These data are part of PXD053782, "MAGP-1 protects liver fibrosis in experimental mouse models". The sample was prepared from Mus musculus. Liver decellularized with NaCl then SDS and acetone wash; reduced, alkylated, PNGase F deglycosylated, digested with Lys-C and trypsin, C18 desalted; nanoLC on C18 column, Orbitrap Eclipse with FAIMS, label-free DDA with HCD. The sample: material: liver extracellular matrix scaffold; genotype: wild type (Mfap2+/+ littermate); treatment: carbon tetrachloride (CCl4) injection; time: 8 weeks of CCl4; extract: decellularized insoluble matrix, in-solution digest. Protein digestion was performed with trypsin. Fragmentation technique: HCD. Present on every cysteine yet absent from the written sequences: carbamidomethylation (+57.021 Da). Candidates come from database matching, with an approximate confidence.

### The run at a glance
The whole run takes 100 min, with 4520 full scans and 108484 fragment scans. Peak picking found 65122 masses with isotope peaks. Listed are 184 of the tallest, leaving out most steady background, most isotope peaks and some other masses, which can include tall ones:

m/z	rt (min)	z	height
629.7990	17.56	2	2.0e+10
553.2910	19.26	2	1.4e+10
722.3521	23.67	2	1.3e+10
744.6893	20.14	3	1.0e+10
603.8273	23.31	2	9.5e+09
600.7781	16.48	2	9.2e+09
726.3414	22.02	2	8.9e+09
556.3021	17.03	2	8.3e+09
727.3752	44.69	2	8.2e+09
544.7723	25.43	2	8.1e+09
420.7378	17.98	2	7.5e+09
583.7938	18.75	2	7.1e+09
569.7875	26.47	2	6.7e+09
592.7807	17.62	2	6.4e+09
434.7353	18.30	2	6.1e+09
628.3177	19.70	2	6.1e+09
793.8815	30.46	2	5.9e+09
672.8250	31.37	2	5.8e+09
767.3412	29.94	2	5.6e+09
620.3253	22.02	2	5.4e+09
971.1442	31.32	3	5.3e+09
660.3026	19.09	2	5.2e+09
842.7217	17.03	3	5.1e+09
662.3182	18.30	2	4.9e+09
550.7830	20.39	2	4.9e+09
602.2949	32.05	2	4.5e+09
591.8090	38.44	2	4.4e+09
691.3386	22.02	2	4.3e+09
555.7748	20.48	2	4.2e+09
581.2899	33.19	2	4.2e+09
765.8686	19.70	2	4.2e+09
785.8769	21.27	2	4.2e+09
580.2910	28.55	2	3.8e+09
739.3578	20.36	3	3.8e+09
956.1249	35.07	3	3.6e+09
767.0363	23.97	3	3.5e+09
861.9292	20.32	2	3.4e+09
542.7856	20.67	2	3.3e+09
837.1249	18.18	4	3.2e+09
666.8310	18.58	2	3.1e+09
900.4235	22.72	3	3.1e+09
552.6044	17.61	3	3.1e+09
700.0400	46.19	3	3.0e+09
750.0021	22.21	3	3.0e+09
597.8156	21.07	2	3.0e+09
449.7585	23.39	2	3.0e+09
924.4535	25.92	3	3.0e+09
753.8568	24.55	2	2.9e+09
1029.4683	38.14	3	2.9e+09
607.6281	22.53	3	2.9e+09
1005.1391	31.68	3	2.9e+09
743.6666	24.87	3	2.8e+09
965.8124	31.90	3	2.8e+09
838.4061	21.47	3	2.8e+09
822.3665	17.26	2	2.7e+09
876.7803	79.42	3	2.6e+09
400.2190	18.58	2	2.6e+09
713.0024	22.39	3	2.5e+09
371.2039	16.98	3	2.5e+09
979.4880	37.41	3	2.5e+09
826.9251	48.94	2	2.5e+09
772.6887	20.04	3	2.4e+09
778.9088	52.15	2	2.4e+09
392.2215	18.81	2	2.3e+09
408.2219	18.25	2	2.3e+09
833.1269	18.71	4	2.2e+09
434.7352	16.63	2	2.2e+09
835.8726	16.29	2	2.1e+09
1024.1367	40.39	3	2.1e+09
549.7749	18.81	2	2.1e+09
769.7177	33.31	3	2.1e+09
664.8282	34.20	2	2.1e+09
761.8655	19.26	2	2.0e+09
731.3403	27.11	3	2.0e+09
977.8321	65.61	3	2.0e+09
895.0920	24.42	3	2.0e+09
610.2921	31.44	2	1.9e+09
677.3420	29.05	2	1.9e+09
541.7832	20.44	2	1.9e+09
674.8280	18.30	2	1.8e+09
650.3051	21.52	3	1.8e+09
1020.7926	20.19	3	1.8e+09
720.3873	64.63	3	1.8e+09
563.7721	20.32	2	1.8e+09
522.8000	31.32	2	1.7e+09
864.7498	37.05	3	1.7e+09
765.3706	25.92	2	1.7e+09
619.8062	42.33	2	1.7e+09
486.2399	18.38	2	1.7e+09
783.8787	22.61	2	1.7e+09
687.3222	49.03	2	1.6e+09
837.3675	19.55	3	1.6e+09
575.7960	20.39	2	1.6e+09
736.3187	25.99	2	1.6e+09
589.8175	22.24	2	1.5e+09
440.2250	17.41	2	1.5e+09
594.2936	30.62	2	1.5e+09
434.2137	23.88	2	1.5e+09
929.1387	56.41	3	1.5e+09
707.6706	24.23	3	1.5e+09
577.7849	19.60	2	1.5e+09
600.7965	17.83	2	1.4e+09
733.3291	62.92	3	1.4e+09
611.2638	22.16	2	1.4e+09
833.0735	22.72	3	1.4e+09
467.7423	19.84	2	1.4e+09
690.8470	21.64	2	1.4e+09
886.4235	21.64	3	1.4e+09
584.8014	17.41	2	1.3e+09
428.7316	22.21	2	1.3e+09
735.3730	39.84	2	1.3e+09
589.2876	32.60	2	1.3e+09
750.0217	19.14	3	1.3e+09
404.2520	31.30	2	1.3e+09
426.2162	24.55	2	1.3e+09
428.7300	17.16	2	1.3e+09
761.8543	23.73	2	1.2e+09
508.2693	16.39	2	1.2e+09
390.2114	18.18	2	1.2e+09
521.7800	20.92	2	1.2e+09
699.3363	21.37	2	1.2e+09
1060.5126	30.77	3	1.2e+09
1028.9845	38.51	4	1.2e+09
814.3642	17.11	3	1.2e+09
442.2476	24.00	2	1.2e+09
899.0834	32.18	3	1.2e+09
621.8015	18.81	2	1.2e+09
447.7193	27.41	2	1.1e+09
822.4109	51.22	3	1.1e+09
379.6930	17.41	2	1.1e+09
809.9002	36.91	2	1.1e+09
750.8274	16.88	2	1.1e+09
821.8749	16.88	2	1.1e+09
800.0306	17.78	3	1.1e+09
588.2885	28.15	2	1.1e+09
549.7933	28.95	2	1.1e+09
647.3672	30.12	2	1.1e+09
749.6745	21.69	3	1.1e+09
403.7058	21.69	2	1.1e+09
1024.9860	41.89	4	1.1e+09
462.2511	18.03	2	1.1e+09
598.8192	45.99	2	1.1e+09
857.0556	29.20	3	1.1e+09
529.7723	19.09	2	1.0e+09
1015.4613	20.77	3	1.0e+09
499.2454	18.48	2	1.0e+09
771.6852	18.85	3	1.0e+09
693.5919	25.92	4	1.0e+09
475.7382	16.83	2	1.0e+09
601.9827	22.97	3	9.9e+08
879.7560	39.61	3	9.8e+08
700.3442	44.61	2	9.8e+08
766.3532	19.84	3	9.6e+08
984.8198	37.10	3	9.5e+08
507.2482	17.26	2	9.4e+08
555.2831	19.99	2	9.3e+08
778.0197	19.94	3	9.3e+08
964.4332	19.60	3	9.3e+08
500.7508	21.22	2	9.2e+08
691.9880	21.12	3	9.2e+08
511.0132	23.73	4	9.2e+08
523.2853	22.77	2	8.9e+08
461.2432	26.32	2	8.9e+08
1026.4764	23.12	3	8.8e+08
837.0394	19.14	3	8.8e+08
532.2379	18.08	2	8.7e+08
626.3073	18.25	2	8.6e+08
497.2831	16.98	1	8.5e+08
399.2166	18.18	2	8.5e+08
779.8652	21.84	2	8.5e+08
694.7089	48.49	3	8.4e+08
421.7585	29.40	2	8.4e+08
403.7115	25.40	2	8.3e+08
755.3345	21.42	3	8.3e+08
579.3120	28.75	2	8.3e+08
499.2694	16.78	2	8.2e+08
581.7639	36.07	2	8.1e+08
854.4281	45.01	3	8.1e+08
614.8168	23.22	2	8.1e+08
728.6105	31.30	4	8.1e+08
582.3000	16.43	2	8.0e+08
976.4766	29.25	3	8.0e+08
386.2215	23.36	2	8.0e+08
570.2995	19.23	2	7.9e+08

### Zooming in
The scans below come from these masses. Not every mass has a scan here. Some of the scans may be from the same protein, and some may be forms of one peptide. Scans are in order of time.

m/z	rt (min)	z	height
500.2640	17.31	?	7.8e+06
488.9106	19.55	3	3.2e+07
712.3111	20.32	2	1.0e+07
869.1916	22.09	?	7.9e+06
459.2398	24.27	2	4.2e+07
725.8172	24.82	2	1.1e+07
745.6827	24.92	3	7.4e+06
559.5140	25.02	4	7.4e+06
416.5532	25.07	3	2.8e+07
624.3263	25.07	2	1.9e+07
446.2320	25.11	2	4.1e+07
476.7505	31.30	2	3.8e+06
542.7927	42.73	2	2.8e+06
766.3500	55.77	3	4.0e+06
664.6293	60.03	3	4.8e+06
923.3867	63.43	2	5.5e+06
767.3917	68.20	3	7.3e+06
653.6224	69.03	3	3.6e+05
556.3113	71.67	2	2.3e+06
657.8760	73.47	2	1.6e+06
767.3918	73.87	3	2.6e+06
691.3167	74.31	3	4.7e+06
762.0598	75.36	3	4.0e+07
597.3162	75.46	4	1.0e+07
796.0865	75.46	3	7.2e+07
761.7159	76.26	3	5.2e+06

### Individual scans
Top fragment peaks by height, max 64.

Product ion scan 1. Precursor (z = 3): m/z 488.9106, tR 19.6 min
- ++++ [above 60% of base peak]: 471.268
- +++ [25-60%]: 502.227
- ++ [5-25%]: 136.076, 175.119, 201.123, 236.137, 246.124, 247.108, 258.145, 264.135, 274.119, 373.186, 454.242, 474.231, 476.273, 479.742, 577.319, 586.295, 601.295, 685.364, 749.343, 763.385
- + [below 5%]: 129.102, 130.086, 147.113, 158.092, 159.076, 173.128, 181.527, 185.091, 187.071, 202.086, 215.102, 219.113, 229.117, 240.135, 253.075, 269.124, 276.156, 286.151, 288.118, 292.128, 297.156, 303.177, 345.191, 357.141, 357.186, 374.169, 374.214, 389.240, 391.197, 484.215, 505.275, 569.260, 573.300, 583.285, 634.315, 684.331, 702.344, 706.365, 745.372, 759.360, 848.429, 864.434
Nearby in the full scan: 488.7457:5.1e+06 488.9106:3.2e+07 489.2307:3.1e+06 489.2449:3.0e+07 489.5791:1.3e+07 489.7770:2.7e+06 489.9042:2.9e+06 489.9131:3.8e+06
Proposed sequence: ERSEVTGETSLEK (0.99)
Annotation: y1-H2O at 129.102, y1-NH3 at 130.086, y1 at 147.113, y2-H2O at 258.145, b2-NH3 at 269.124, y2 at 276.156, b2 at 286.151, int TGE at 288.118, a3 at 345.191, b3 at 373.186, y3 at 389.240, a4 at 474.231, y4 at 476.273, b4-H2O at 484.215, b4 at 502.227, a5 at 573.300, y5 at 577.319, b5-H2O at 583.285, b5 at 601.295, b6-H2O at 684.331, b6 at 702.344, y6 at 706.365, y7-H2O at 745.372, b7 at 759.360, y7 at 763.385, y8 at 864.434

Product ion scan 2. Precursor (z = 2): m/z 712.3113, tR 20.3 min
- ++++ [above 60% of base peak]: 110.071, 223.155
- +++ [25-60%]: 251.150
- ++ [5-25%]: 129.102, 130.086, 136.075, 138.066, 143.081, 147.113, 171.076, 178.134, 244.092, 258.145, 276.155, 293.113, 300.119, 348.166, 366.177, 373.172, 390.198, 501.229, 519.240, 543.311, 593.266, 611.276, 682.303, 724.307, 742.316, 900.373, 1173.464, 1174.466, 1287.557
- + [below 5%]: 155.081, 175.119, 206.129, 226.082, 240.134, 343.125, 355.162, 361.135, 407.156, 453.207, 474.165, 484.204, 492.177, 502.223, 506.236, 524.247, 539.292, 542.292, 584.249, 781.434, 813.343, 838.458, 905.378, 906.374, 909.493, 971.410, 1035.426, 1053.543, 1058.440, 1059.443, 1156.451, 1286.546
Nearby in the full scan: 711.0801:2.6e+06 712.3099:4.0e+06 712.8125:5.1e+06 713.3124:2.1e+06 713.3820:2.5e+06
Proposed sequence: HIDSASMYQ(+0.98)NEK (0.98)
Annotation: imm H at 110.071, y1-H2O at 129.102, y1-NH3 at 130.086, imm Y at 136.075, y1 at 147.113, a2 at 223.155, int Q(+0.98)N at 244.092, b2 at 251.150, y2-H2O at 258.145, y2 at 276.155, int YQ(+0.98) at 293.113, b3-H2O at 348.166, int DSAS at 361.135, b3 at 366.177, y3-NH3 at 373.172, y3 at 390.198, int YQ(+0.98)N at 407.156, b4 at 453.207, y4-H2O at 501.229, b5-H2O at 506.236, y4 at 519.240, b5 at 524.247, b6-H2O at 593.266, b6 at 611.276, y5 at 682.303, b7-H2O at 724.307, b7 at 742.316, y6 at 813.343, y7 at 900.373, b8 at 905.378, b8 M+1 at 906.374, y8 at 971.410, y9 at 1058.440, y9 M+1 at 1059.443, y10-NH3 at 1156.451, y10 at 1173.464, y10 M+1 at 1174.466, y11 at 1286.546, y11 M+1 at 1287.557

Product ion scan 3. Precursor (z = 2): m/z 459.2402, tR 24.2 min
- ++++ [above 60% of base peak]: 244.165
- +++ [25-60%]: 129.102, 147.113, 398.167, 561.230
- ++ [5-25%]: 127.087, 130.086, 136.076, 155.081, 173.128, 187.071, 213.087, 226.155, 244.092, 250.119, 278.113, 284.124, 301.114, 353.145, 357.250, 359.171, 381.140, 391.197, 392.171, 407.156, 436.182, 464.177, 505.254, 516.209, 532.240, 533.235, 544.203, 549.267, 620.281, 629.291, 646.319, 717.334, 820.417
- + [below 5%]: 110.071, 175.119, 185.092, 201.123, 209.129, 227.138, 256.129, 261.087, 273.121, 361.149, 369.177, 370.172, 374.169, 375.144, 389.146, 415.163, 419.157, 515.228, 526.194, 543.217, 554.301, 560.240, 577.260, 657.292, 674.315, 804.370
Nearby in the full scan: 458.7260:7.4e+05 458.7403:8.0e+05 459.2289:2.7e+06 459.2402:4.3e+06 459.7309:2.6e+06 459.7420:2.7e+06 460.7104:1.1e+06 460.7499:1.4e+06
Proposed sequence: PGENYLPK (0.99)
Annotation: a2 at 127.087, y1-H2O at 129.102, y1-NH3 at 130.086, imm Y at 136.076, y1 at 147.113, b2 at 155.081, int GE at 187.071, y2-H2O at 226.155, y2-NH3 at 227.138, int EN at 244.092, y2 at 244.165, int NY-CO at 250.119, a3 at 256.129, int NY at 278.113, b3 at 284.124, int GEN at 301.114, y3 at 357.250, a4 at 370.172, b4-NH3 at 381.140, int ENY-H2O at 389.146, int NYL at 391.197, b4 at 398.167, int ENY at 407.156, int GENY at 464.177, a5 at 533.235, b5-H2O at 543.217, b5-NH3 at 544.203, b5 at 561.230, a6 at 646.319, b6-NH3 at 657.292, b6 at 674.315, y7 at 820.417

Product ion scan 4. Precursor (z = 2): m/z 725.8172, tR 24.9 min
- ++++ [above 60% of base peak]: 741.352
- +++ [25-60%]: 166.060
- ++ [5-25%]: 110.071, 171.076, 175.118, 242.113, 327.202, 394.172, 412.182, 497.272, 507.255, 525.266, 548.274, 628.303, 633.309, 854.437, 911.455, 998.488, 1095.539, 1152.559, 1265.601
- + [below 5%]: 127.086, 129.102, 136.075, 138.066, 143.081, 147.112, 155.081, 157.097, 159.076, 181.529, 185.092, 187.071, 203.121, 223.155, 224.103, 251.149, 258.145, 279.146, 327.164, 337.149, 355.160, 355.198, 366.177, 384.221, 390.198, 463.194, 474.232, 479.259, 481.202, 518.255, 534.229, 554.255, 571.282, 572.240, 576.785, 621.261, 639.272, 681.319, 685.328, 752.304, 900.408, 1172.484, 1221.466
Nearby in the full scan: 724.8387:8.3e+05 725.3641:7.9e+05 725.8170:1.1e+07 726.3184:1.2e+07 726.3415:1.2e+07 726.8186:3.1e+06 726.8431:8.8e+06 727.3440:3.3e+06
Proposed sequence: (+27.99)-HIDSASMYQNEK (0.90)
Annotation: imm H at 110.071, y1-H2O at 129.102, imm Y at 136.075, a1 at 138.066, y1 at 147.112, b1 at 166.060, a2 at 251.149, y2-H2O at 258.145, b2 at 279.146, a3 at 366.177, y3 at 390.198, b3 at 394.172, b4-H2O at 463.194, b4 at 481.202, y4 at 518.255, b5-H2O at 534.229, b6-H2O at 621.261, b6 at 639.272, y5 at 681.319, b7-H2O at 752.304, y10 at 1172.484

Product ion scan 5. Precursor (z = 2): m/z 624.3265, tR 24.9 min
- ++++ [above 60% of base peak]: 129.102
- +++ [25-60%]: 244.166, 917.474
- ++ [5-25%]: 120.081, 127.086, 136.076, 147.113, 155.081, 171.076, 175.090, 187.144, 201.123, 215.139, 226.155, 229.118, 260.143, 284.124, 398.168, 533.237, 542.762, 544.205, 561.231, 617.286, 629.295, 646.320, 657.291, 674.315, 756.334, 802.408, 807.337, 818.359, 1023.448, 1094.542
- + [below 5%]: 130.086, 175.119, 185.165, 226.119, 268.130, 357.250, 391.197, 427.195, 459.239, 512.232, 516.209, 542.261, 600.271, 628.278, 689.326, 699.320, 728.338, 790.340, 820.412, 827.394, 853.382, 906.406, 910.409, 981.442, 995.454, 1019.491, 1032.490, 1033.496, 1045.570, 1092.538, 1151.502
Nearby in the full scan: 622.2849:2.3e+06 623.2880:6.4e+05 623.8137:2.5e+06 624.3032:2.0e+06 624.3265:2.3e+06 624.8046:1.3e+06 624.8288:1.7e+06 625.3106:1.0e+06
Relative to scan 3, the neutral mass is about 330.17 Da heavier. The peaks in common include that scan's y1, y2, y3 and y7. Moved by the same mass: that scan's b4 to 728.338 (b7 here).
Proposed sequence: AMKPGENYLPK (0.99)
Annotation: y1-H2O at 129.102, y1-NH3 at 130.086, imm Y at 136.076, y1 at 147.113, a2 at 175.090, y2-H2O at 226.155, y2 at 244.166, int PGE at 284.124, y3 at 357.250, int NYL at 391.197, int PGEN at 398.168, y8++ at 459.239, b10-NH3++ at 542.762, int PGENY at 561.231, int PGENYL at 674.315, b7 at 728.338, y7-H2O at 802.408, y7 at 820.412, y8 at 917.474, y9 at 1045.570

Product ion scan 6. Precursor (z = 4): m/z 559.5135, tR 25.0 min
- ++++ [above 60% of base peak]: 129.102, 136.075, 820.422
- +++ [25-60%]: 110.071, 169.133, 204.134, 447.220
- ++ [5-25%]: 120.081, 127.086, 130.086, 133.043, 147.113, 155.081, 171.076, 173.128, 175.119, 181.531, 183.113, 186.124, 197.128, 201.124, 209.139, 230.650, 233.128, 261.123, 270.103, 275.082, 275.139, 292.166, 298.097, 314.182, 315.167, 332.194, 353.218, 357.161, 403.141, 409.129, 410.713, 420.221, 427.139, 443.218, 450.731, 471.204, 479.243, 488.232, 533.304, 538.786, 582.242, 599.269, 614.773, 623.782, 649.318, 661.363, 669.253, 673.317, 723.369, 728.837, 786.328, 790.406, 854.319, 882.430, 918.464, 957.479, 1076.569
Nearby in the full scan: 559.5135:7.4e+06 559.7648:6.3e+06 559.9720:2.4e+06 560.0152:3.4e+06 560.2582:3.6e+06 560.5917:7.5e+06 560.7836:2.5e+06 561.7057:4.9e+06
Proposed sequence: YKPVCNQVECHPYLN(+0.98)QGK (0.98)
Annotation: imm H at 110.071, y1-H2O at 129.102, y1-NH3 at 130.086, imm C(cam) at 133.043, imm Y at 136.075, y1 at 147.113, int PV-CO at 169.133, y2-H2O at 186.124, int PV at 197.128, y2 at 204.134, int PY-CO at 233.128, int PY at 261.123, int CH-CO at 270.103, int CN at 275.082, b2-NH3 at 275.139, b2 at 292.166, int CH at 298.097, y3-H2O at 314.182, y3-NH3 at 315.167, y3 at 332.194, int PVC at 357.161, int CNQ at 403.141, int ECH-H2O at 409.129, y7++ at 410.713, int ECH at 427.139, y4 at 447.220, int PVCN at 471.204, y8++ at 479.243, y10-H2O++ at 614.773, y10++ at 623.782, y11++ at 673.317, y6 at 723.369, y12-NH3++ at 728.837, y7 at 820.422, y8 at 957.479

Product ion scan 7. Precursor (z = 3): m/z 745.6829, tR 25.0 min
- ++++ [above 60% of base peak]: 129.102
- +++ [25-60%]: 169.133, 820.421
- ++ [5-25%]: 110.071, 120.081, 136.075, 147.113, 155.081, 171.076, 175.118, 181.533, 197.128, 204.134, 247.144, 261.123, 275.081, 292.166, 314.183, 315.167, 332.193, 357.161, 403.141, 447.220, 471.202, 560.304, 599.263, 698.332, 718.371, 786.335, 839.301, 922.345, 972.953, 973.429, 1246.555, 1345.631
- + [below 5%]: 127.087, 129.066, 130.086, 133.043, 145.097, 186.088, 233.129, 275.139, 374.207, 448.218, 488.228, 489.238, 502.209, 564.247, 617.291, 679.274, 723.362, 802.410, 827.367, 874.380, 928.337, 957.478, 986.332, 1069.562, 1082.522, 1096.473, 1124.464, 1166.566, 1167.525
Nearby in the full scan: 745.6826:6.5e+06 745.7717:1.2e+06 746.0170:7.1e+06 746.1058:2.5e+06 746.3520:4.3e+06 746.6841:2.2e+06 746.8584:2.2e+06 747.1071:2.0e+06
Same neutral mass as scan 6, at another charge and at about the same time. The peaks in common include scan 6's b2, y1, y2, y3, y4, y6, y7 and y8.
Proposed sequence: YKPVCNQVECHPYLN(+0.98)QGK (0.99)
Annotation: imm H at 110.071, y1-H2O at 129.102, y1-NH3 at 130.086, imm C(cam) at 133.043, imm Y at 136.075, y1 at 147.113, y2 at 204.134, b2-NH3 at 275.139, b2 at 292.166, y3-H2O at 314.183, y3-NH3 at 315.167, y3 at 332.193, int PVC at 357.161, int PYL at 374.207, int CNQ at 403.141, y4 at 447.220, int PVCN at 471.202, int PYLN(+0.98) at 489.238, int VCNQ at 502.209, y5 at 560.304, int PVCNQ at 599.263, int PYLN(+0.98)Q at 617.291, int PVCNQV at 698.332, y6 at 723.362, y7 at 820.421, y14++ at 874.380, y8 at 957.478, y10 at 1246.555, y11 at 1345.631

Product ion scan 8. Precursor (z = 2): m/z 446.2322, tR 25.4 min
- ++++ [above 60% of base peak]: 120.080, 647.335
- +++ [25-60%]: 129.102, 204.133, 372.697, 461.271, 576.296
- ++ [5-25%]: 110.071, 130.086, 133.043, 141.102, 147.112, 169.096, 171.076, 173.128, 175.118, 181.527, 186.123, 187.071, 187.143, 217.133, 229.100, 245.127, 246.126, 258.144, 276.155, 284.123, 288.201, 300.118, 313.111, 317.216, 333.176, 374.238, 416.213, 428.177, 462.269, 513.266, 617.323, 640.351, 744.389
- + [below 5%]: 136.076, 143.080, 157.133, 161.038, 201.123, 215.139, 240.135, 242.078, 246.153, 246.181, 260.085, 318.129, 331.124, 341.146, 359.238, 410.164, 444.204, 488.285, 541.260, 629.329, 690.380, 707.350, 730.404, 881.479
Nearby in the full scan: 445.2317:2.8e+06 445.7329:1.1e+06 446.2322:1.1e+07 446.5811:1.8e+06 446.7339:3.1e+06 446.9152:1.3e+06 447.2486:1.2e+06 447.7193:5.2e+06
Proposed sequence: FPADSGLGK (0.99)
Annotation: imm F at 120.080, y1-H2O at 129.102, y1-NH3 at 130.086, int PA-CO at 141.102, y1 at 147.112, int PA at 169.096, y2-H2O at 186.123, int AD at 187.071, y2 at 204.133, a2 at 217.133, int SGL-H2O at 240.135, int DSG-H2O at 242.078, b2 at 245.127, int SGL at 258.144, int DSG at 260.085, int PAD at 284.123, y3 at 317.216, int ADSG at 331.124, y8++ at 372.697, y4 at 374.238, int PADSG at 428.177, y5 at 461.271, int PADSGL at 541.260, y6 at 576.296, y7-H2O at 629.329, y7 at 647.335, y8 at 744.389

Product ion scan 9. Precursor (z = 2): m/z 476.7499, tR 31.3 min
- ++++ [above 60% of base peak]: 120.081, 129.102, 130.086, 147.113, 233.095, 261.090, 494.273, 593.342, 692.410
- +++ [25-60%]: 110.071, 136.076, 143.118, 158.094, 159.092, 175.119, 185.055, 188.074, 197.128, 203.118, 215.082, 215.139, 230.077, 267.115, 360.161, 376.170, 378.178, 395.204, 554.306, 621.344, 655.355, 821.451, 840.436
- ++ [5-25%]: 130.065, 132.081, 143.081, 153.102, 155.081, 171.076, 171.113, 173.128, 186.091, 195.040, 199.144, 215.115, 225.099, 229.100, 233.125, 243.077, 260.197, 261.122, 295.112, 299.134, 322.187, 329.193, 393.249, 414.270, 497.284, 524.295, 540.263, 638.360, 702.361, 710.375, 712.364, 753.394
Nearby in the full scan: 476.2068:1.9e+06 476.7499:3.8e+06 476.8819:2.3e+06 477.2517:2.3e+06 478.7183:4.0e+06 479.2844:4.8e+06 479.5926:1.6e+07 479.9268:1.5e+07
Proposed sequence: MEVVVYGR (0.99)
Annotation: imm Y at 136.076, y1-NH3 at 158.094, y1 at 175.119, y2-NH3 at 215.115, a2 at 233.095, b2-H2O at 243.077, b2 at 261.090, b3 at 360.161, y3-NH3 at 378.178, y3 at 395.204, y4 at 494.273, y5 at 593.342, y6 at 692.410, y7 at 821.451

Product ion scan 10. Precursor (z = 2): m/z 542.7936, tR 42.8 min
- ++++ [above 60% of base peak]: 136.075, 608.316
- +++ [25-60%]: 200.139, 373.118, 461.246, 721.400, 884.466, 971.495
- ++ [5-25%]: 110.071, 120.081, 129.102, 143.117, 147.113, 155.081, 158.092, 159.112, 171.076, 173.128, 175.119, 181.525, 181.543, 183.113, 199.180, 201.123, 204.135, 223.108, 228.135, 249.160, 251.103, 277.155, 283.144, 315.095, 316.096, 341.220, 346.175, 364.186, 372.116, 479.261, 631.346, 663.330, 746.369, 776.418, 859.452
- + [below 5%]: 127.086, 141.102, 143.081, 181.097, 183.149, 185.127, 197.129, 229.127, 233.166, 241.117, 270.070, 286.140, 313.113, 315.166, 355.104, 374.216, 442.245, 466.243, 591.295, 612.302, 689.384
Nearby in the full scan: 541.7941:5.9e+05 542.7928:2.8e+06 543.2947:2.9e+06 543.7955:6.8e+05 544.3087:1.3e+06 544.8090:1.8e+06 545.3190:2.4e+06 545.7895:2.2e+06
Proposed sequence: ISYLFSQAR (0.99)
Annotation: imm F at 120.081, imm Y at 136.075, y1-NH3 at 158.092, a2 at 173.128, y1 at 175.119, b2-H2O at 183.113, b2 at 201.123, int SY-CO at 223.108, y2-NH3 at 229.127, int YL-CO at 249.160, int SY at 251.103, int YL at 277.155, b3-H2O at 346.175, b3 at 364.186, y3 at 374.216, y4 at 461.246, y5-NH3 at 591.295, y5 at 608.316, y6 at 721.400, y7 at 884.466, y8 at 971.495

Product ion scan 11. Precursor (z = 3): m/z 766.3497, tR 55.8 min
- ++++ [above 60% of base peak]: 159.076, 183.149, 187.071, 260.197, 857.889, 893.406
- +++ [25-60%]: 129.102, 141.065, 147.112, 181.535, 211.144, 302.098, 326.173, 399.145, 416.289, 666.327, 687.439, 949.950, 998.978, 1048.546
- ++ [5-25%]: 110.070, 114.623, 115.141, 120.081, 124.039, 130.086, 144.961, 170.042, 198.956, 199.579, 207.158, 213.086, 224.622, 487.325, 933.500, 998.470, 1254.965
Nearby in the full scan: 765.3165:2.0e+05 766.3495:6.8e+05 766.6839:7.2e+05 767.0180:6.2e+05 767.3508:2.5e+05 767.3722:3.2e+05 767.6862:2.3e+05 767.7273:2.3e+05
Proposed sequence: GEDPLAGDQNDHDMDSIAGVLK (0.99)
Annotation: imm H at 110.070, y1-H2O at 129.102, y1-NH3 at 130.086, y1 at 147.112, a2 at 159.076, int PL-CO at 183.149, b2 at 187.071, int PL at 211.144, int DP at 213.086, y2 at 260.197, b3 at 302.098, int DPL at 326.173, b4 at 399.145, y4 at 416.289, y5 at 487.325, y7 at 687.439, y16++ at 857.889, y17++ at 893.406, y9 at 933.500, y18++ at 949.950, y19++ at 998.470, y19++ M+1 at 998.978, y10 at 1048.546

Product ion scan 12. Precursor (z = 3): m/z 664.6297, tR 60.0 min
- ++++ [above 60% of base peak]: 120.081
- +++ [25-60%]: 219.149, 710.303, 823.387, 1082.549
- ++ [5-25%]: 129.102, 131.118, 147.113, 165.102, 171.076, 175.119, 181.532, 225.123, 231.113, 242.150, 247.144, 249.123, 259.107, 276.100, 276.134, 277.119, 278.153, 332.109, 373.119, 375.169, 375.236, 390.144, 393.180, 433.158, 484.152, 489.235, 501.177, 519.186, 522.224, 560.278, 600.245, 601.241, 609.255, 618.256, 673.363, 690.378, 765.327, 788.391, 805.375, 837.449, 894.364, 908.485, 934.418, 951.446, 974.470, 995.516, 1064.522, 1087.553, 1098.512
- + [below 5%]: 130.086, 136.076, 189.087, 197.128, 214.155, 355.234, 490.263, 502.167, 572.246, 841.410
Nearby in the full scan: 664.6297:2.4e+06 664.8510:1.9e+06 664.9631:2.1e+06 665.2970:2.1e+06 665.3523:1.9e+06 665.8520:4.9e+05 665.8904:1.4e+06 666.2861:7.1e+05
Proposed sequence: ENM(+15.99)QVFEFQLTSEDMK (0.99)
Annotation: imm F at 120.081, y1-H2O at 129.102, y1-NH3 at 130.086, y1 at 147.113, int TS-H2O at 171.076, int TS at 189.087, int VF-CO at 219.149, int VF at 247.144, int FE-CO at 249.123, int FE-H2O at 259.107, int M(+15.99)Q at 276.100, int FQ at 276.134, int FE at 277.119, y2 at 278.153, int SED at 332.109, b3-H2O at 373.119, y3-H2O at 375.169, int NM(+15.99)Q at 390.144, y3 at 393.180, int TSED at 433.158, int FQLT at 490.263, b4-H2O at 501.177, b4 at 519.186, y4 at 522.224, b5-H2O at 600.245, y5 at 609.255, b5 at 618.256, y6 at 710.303, b6 at 765.327, y7-H2O at 805.375, y7 at 823.387, b7 at 894.364, y8-NH3 at 934.418, y8 at 951.446, y9 at 1098.512
Probable co-eluting peptide: LQLWDIAGQER, 2+, precursor 664.85. Ions: y1 at 175.119, b2 at 242.150, b3 at 355.234, y5 at 560.278, y6 at 673.363, y7 at 788.391, y8 at 974.470, y9 at 1087.553

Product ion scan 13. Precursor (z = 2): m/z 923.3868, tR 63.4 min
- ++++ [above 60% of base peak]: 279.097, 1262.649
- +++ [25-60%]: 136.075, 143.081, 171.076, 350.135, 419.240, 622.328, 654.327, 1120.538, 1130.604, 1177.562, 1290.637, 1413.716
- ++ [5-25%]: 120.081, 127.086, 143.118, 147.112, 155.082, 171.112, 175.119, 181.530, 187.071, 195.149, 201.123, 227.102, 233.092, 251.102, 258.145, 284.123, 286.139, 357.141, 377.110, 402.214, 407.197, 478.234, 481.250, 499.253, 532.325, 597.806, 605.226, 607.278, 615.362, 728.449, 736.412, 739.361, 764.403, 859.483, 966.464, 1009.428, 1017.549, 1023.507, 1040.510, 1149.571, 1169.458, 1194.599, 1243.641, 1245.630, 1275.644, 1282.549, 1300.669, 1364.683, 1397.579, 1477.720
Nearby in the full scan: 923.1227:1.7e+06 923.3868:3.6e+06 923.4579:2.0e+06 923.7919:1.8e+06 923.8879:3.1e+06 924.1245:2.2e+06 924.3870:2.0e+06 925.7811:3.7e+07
Proposed sequence: YDAVDICDTWEAMEK (0.99)
Annotation: imm Y at 136.075, y1 at 147.112, a2 at 251.102, y2-H2O at 258.145, b2 at 279.097, int DAV at 286.139, b3 at 350.135, int CDT at 377.110, y3 at 407.197, y4 at 478.234, y5 at 607.278, y8 at 1009.428, y9 at 1169.458, y10 at 1282.549, y11 at 1397.579

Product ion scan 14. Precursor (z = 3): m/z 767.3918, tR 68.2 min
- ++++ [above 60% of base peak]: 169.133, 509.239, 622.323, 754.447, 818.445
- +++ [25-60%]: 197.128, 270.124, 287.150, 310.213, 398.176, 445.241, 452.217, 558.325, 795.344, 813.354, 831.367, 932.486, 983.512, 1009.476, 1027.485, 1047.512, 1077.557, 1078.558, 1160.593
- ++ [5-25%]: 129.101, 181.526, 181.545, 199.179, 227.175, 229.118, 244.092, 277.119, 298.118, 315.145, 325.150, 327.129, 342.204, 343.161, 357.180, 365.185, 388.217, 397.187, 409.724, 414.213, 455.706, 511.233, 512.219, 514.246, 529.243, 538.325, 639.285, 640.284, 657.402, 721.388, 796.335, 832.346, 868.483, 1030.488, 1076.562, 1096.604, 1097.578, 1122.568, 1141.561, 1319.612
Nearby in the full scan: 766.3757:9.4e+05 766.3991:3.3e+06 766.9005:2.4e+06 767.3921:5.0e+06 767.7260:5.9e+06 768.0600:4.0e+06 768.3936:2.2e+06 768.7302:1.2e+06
Proposed sequence: QWVDQSSPVLLDNPVLGSM(+15.99)AK (0.99)
Annotation: y1-H2O at 129.101, int PV-CO at 169.133, int PV at 197.128, int LL-CO at 199.179, int LL at 227.175, int LD at 229.118, int DQ at 244.092, a2 at 287.150, b2-NH3 at 298.118, int PVL at 310.213, b2 at 315.145, int DNP at 327.129, int LLD at 342.204, int VDQ at 343.161, y3 at 365.185, y4-CH4SO at 388.217, b3-NH3 at 397.187, y8++ at 409.724, b3 at 414.213, y5-CH4SO at 445.241, y4 at 452.217, y5 at 509.239, b4-H2O at 511.233, b4-NH3 at 512.219, b4 at 529.243, int PVLLD at 538.325, y6-CH4SO at 558.325, y6 at 622.323, b5-H2O at 639.285, y7 at 721.388, y8-CH4SO at 754.447, b7-H2O at 813.354, y8 at 818.445, b7 at 831.367, y9-CH4SO at 868.483, y9 at 932.486, y10-CH4SO at 983.512, b9-H2O at 1009.476, b9 at 1027.485, y10-NH3 at 1030.488, y10 at 1047.512, y20-H2O++ at 1077.557, y11-CH4SO at 1096.604, b10-H2O at 1122.568, y11 at 1160.593

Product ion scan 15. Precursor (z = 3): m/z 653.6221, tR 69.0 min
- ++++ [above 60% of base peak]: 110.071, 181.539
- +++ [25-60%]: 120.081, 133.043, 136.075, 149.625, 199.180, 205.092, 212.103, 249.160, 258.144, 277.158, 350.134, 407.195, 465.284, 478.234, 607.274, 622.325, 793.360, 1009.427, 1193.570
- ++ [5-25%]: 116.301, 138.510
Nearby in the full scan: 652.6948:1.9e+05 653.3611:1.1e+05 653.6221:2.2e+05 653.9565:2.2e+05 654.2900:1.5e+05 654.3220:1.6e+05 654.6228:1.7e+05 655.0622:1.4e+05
Relative to scan 13, the neutral mass is about 113.09 Da heavier. The peaks in common include that scan's y3, y4, y5 and y8.
Proposed sequence: IYDAVDICDTWEAMEK (0.90)
Annotation: imm C(cam) at 133.043, imm Y at 136.075, a2 at 249.160, y2-H2O at 258.144, b2 at 277.158, int YDA at 350.134, y3 at 407.195, y4 at 478.234, y5 at 607.274, y6 at 793.360, y8 at 1009.427

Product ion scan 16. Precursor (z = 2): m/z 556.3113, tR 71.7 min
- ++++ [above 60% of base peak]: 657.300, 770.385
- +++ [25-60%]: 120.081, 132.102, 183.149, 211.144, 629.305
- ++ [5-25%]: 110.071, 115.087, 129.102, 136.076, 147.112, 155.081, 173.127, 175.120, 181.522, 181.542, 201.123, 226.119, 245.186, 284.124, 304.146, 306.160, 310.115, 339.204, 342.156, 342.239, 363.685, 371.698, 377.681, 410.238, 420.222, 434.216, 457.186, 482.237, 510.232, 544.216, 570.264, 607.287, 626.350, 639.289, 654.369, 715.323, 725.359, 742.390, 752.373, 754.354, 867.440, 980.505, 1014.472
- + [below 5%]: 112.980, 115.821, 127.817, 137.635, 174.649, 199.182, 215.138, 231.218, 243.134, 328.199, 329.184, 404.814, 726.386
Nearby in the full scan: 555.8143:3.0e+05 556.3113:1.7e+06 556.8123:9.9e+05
Proposed sequence: LSDGHFIPIL (0.99)
Annotation: imm H at 110.071, imm F at 120.081, y1 at 132.102, a2 at 173.127, int IP-CO at 183.149, b2 at 201.123, int IP at 211.144, y2 at 245.186, int DGH at 310.115, int GHF at 342.156, y3 at 342.239, b8++ at 434.216, int DGHF at 457.186, a5 at 482.237, b5 at 510.232, a6 at 629.305, b6-H2O at 639.289, b6 at 657.300, a7 at 742.390, b7-H2O at 752.373, b7 at 770.385, b8 at 867.440

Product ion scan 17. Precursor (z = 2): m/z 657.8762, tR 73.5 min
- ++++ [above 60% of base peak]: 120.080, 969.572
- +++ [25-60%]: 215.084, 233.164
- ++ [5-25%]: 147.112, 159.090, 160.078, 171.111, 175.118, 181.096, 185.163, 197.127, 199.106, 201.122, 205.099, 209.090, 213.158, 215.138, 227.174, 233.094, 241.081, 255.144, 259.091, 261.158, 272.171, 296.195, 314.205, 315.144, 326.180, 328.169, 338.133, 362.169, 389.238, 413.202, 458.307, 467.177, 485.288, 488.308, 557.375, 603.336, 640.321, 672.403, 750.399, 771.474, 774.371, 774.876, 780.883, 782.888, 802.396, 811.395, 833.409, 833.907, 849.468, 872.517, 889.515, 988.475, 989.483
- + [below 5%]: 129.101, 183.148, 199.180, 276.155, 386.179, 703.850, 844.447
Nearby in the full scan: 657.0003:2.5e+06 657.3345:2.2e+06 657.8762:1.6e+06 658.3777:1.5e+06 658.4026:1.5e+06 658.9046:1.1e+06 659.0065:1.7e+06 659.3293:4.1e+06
Proposed sequence: MTIPTVDVILGR (0.99)
Annotation: y1 at 175.118, a2 at 205.099, b2-H2O at 215.084, b2 at 233.094, b3-H2O at 328.169, int PTVD at 413.202, y4 at 458.307, y9++ at 485.288, y5 at 557.375, y6 at 672.403, y7 at 771.474, y8 at 872.517, y9 at 969.572

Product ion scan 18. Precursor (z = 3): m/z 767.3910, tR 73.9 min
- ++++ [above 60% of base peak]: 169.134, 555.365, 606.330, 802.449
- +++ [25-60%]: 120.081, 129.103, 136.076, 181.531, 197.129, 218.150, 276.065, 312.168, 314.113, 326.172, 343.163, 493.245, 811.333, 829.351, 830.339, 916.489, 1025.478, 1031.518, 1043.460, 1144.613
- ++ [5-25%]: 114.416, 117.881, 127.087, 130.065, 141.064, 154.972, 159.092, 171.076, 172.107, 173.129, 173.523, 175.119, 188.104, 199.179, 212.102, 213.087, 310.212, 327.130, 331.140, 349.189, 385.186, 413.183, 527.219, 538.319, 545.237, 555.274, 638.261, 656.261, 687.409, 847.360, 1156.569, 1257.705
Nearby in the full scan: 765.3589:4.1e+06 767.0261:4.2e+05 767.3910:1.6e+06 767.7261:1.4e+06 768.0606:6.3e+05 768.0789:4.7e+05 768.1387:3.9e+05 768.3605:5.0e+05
Proposed sequence: QW(+15.99)VDQSSPVLLDNPVLGSMAK (0.75)
Annotation: y1-H2O at 129.103, imm W at 159.092, int PV-CO at 169.134, int PV at 197.129, int NP at 212.102, y2 at 218.150, int PVL at 310.212, b2-NH3 at 314.113, int DNP at 327.130, b2 at 331.140, int VDQ at 343.163, y3 at 349.189, b3-NH3 at 413.183, y5 at 493.245, b4-H2O at 527.219, b4 at 545.237, y6 at 606.330, b5-NH3 at 656.261, y8 at 802.449, b7-H2O at 829.351, b7-NH3 at 830.339, b7 at 847.360, y9 at 916.489, b9-H2O at 1025.478, y10 at 1031.518, y11 at 1144.613, b10 at 1156.569, y12 at 1257.705

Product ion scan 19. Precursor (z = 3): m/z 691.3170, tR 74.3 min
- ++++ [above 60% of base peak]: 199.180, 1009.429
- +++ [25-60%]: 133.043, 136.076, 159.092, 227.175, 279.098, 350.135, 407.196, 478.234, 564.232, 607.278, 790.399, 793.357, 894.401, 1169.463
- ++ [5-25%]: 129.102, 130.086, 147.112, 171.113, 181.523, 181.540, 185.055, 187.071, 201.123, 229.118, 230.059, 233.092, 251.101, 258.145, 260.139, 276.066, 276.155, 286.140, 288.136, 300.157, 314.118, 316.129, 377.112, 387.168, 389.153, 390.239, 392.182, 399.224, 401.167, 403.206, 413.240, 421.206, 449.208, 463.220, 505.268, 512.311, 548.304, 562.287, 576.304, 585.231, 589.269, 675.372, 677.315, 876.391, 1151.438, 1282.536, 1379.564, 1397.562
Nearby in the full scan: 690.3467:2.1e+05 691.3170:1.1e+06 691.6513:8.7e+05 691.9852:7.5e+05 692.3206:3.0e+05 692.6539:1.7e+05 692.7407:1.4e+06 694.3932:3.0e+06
Compared with scan 15, the neutral mass is about 113.08 Da heavier. The peaks in common include that scan's y3, y4, y5, y6 and y8. Shifted by that mass: scan 15's b2 to 390.239 (b3 here).
Proposed sequence: LIYDAVDICDTWEAMEK (0.99)
Annotation: y1-H2O at 129.102, y1-NH3 at 130.086, imm C(cam) at 133.043, imm Y at 136.076, y1 at 147.112, imm W at 159.092, int AV at 171.113, int DA at 187.071, a2 at 199.180, int DI-CO at 201.123, b2 at 227.175, int DI at 229.118, int YD-CO at 251.101, y2-H2O at 258.145, int TW-CO at 260.139, int CD at 276.066, y2 at 276.155, int YD at 279.098, int DAV at 286.140, int TW at 288.136, int WE at 316.129, int YDA at 350.135, int CDT at 377.112, int WEA at 387.168, b3 at 390.239, int IYD at 392.182, int AVDI at 399.224, int DAVD at 401.167, y3 at 407.196, int IYDA at 463.220, y4 at 478.234, b4 at 505.268, a5 at 548.304, b5 at 576.304, y9++ at 585.231, y5-H2O at 589.269, y5 at 607.278, b6 at 675.372, b7 at 790.399, y6 at 793.357, y7-H2O at 876.391, y7 at 894.401, y8 at 1009.429, y9-H2O at 1151.438, y9 at 1169.463, y10 at 1282.536, y11-H2O at 1379.564, y11 at 1397.562

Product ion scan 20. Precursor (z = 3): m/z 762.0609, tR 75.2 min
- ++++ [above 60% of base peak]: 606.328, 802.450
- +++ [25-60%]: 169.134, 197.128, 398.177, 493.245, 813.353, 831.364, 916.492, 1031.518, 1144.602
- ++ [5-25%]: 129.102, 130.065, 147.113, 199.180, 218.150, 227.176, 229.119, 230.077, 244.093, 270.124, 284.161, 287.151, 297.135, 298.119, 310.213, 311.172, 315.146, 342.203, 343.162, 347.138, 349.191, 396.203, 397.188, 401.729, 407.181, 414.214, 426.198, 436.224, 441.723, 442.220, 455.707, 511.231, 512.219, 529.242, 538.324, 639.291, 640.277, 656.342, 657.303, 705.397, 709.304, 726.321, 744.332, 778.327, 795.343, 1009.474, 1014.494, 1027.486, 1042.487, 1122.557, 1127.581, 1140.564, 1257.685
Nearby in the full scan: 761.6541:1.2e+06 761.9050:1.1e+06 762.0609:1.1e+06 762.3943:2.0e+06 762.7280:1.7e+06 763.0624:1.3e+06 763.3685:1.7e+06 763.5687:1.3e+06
Compared with scan 14, the neutral mass is about 15.99 Da lighter. Recurring here: scan 14's b2, b3, b4, b7 and b9. Moved by the same mass: that scan's y3 to 349.191, y4 to 436.224, y5 to 493.245, y6 to 606.328, y7 to 705.397.
Proposed sequence: QWVDQSSPVLLDNPVLGSMAK (0.99)
Annotation: y1-H2O at 129.102, y1 at 147.113, int PV-CO at 169.134, int PV at 197.128, int LL-CO at 199.180, y2 at 218.150, int LL at 227.176, int LD at 229.119, int DN at 230.077, int DQ at 244.093, int SPV at 284.161, a2 at 287.151, b2-H2O at 297.135, b2-NH3 at 298.119, int PVL at 310.213, int NPV at 311.172, b2 at 315.146, int LLD at 342.203, int VDQ at 343.162, int GSMA at 347.138, y3 at 349.191, b3-H2O at 396.203, b3-NH3 at 397.188, y8++ at 401.729, b3 at 414.214, int DNPV at 426.198, y4 at 436.224, y5 at 493.245, b4-H2O at 511.231, b4-NH3 at 512.219, b4 at 529.242, int PVLLD at 538.324, y6 at 606.328, b5-H2O at 639.291, b5-NH3 at 640.277, b5 at 657.303, y7 at 705.397, b6-H2O at 726.321, b6 at 744.332, y8 at 802.450, b7-H2O at 813.353, b7 at 831.364, y9 at 916.492, b9-H2O at 1009.474, y10-NH3 at 1014.494, b9 at 1027.486, y10 at 1031.518, b10-H2O at 1122.557, y11-NH3 at 1127.581, b10 at 1140.564, y11 at 1144.602, y12 at 1257.685

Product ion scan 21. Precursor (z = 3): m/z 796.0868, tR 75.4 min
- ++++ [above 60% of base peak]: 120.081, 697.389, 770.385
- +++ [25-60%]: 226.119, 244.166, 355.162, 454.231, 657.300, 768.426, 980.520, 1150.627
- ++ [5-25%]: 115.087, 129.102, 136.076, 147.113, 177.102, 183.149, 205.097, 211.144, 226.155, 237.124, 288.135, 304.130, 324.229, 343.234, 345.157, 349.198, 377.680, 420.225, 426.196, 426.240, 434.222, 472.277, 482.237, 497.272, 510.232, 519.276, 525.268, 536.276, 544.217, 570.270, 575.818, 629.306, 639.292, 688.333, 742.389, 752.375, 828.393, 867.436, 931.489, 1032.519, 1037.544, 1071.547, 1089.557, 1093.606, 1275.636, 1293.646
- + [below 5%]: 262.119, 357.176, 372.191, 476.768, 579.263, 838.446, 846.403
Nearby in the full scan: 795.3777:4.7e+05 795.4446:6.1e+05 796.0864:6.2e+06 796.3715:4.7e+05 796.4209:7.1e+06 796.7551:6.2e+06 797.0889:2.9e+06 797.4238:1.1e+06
Compared with scan 16, the neutral mass is about 1274.63 Da heavier. Recurring here: scan 16's b5, b6, b7, b8 and b8++.
Proposed sequence: LSDGHFIPILGFGTYAPQEVPK (0.99)
Annotation: imm F at 120.081, y1-H2O at 129.102, imm Y at 136.076, y1 at 147.113, int GF-CO at 177.102, int IP-CO at 183.149, int GF at 205.097, int IP at 211.144, int PQ at 226.119, y2-H2O at 226.155, y2 at 244.166, int GFG at 262.119, int IPI at 324.229, y3 at 343.234, y6++ at 349.198, b4-H2O at 355.162, int QEV at 357.176, int APQE at 426.196, b8++ at 434.222, int PQEV at 454.231, y4 at 472.277, a5 at 482.237, b5 at 510.232, y10-H2O++ at 536.276, b11++ at 575.818, a6 at 629.306, b6-H2O at 639.292, b6 at 657.300, y6 at 697.389, a7 at 742.389, b7-H2O at 752.375, y7 at 768.426, b7 at 770.385, b8 at 867.436, y8 at 931.489, b9 at 980.520, y10-H2O at 1071.547, y10 at 1089.557, b10 at 1093.606, b11 at 1150.627, y12-H2O at 1275.636, y12 at 1293.646

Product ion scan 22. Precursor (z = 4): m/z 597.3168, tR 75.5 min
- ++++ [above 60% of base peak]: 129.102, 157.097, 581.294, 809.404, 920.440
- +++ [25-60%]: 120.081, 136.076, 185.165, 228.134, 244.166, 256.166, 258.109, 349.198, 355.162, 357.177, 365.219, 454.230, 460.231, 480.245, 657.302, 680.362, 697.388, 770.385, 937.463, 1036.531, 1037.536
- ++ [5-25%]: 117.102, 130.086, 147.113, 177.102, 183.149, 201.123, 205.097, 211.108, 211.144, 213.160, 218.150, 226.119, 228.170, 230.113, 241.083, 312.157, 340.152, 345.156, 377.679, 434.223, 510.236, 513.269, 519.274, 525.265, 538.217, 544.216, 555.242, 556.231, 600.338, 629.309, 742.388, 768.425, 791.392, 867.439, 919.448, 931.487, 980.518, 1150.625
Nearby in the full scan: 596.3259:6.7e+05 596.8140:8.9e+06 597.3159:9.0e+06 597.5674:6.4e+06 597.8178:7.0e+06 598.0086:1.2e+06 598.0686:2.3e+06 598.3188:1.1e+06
The same neutral mass as scan 21, in a different charge state and at about the same time. Recurring here: scan 21's b9, b11, y1, y2, y6, y6++, y7 and y8.
Proposed sequence: LSDGHFIPILGFGTYAPQEVPK (0.99)
Annotation: imm F at 120.081, y1-H2O at 129.102, y1-NH3 at 130.086, imm Y at 136.076, y1 at 147.113, b2 at 201.123, y2 at 244.166, y6++ at 349.198, b4-H2O at 355.162, int QEV at 357.177, b8++ at 434.223, int PQEV at 454.230, b5 at 510.236, y5 at 600.338, b6 at 657.302, y6-NH3 at 680.362, y6 at 697.388, a7 at 742.388, y7 at 768.425, b7 at 770.385, b8 at 867.439, y8 at 931.487, b9 at 980.518, b11 at 1150.625

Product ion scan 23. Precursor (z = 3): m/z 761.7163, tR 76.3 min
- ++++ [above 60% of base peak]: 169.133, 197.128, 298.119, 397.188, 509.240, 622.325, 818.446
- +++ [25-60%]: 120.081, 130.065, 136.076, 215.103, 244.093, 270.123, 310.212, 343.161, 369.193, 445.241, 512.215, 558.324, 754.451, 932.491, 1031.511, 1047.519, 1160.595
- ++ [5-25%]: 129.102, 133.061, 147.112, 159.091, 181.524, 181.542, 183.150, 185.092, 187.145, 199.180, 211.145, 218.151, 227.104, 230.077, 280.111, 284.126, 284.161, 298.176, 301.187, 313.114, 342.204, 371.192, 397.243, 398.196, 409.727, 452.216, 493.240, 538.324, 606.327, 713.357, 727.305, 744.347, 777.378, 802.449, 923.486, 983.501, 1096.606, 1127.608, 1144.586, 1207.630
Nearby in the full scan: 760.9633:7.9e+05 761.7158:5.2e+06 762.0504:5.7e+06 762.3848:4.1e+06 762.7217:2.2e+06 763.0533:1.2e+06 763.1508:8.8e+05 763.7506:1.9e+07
Against scan 14, the neutral mass is about 17.03 Da lighter. Shared peaks include that scan's y4, y5, y6, y8, y8++, y9, y10 and y11. Shifted by that mass: scan 14's b2 to 298.119, b3 to 397.188, b4 to 512.215.
Proposed sequence: (-17.03)-QWVDQSSPVLLDNPVLGSM(+15.99)AK (0.99)
Annotation: y1-H2O at 129.102, y1 at 147.112, imm W at 159.091, y2 at 218.151, a2 at 270.123, b2-H2O at 280.111, int SPV at 284.161, b2 at 298.119, y3-CH4SO at 301.187, int PVL at 310.212, int LLD at 342.204, int VDQ at 343.161, a3 at 369.193, int SSPV at 371.192, b3 at 397.188, int SPVL at 397.243, y8++ at 409.727, y5-CH4SO at 445.241, y4 at 452.216, y5 at 509.240, b4 at 512.215, int PVLLD at 538.324, y6-CH4SO at 558.324, y6 at 622.325, b6 at 727.305, y8-CH4SO at 754.451, y8 at 818.446, y9 at 932.491, y10 at 1047.519, y11-CH4SO at 1096.606, y11 at 1160.595

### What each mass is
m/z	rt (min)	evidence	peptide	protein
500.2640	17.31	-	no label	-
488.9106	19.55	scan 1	ERSEVTGETSLEK	Ifi204 (or a close relative)
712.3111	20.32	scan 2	HIDSASMYQ(+0.98)NEK	Akr1c6
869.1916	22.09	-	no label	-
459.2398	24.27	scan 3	PGENYLPK	Akr1c6
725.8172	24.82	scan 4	(+27.99)-HIDSASMYQNEK	Akr1c6
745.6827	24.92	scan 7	YKPVCNQVECHPYLN(+0.98)QGK	Akr1c6
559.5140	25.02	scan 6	YKPVCNQVECHPYLN(+0.98)QGK	Akr1c6
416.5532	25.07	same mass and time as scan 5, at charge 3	AMKPGENYLPK	Akr1c6
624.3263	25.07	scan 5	AMKPGENYLPK	Akr1c6
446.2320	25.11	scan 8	FPADSGLGK	Ifi204 (or a close relative)
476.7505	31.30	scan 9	MEVVVYGR	Ifi204
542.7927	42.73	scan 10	ISYLFSQAR	Ifi204
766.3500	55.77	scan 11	GEDPLAGDQNDHDMDSIAGVLK	Srgap2
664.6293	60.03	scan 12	ENM(+15.99)QVFEFQLTSEDMK	Akr1c6
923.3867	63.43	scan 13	YDAVDICDTWEAMEK	Akr1c6
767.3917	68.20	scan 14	QWVDQSSPVLLDNPVLGSM(+15.99)AK	Akr1c6
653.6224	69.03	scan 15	IYDAVDICDTWEAMEK	Akr1c6
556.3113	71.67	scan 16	LSDGHFIPIL	Akr1c6
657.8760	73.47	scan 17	MTIPTVDVILGR	Adh4
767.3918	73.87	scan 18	QW(+15.99)VDQSSPVLLDNPVLGSMAK (uncertain)	Akr1c6, if the peptide is right
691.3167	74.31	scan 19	LIYDAVDICDTWEAMEK	Akr1c6
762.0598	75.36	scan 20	QWVDQSSPVLLDNPVLGSMAK	Akr1c6
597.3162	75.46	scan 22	LSDGHFIPILGFGTYAPQEVPK	Akr1c6
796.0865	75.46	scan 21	LSDGHFIPILGFGTYAPQEVPK	Akr1c6
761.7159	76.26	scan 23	(-17.03)-QWVDQSSPVLLDNPVLGSM(+15.99)AK	Akr1c6

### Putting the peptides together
- Scans 1, 8, 9 and 10: 4 peptides of Interferon-activable protein 204 (Ifi204, P0DOV2). These scans cover residues 56-64, 85-97, 530-538 and 569-576 of its 619 residues. 2 of the peptides could also come from a close relative.
- Scans 2, 3, 4, 5, 6, 7, 12, 13, 14, 15, 16, 19, 20, 21, 22 and 23: 11 peptides of Estradiol 17 beta-dehydrogenase 5 (Akr1c6, P70694). These scans cover residues 10-31, 48-59, 121-131, 137-153, 184-201, 226-246 and 279-294 of its 323 residues. Scan 18 may belong here too.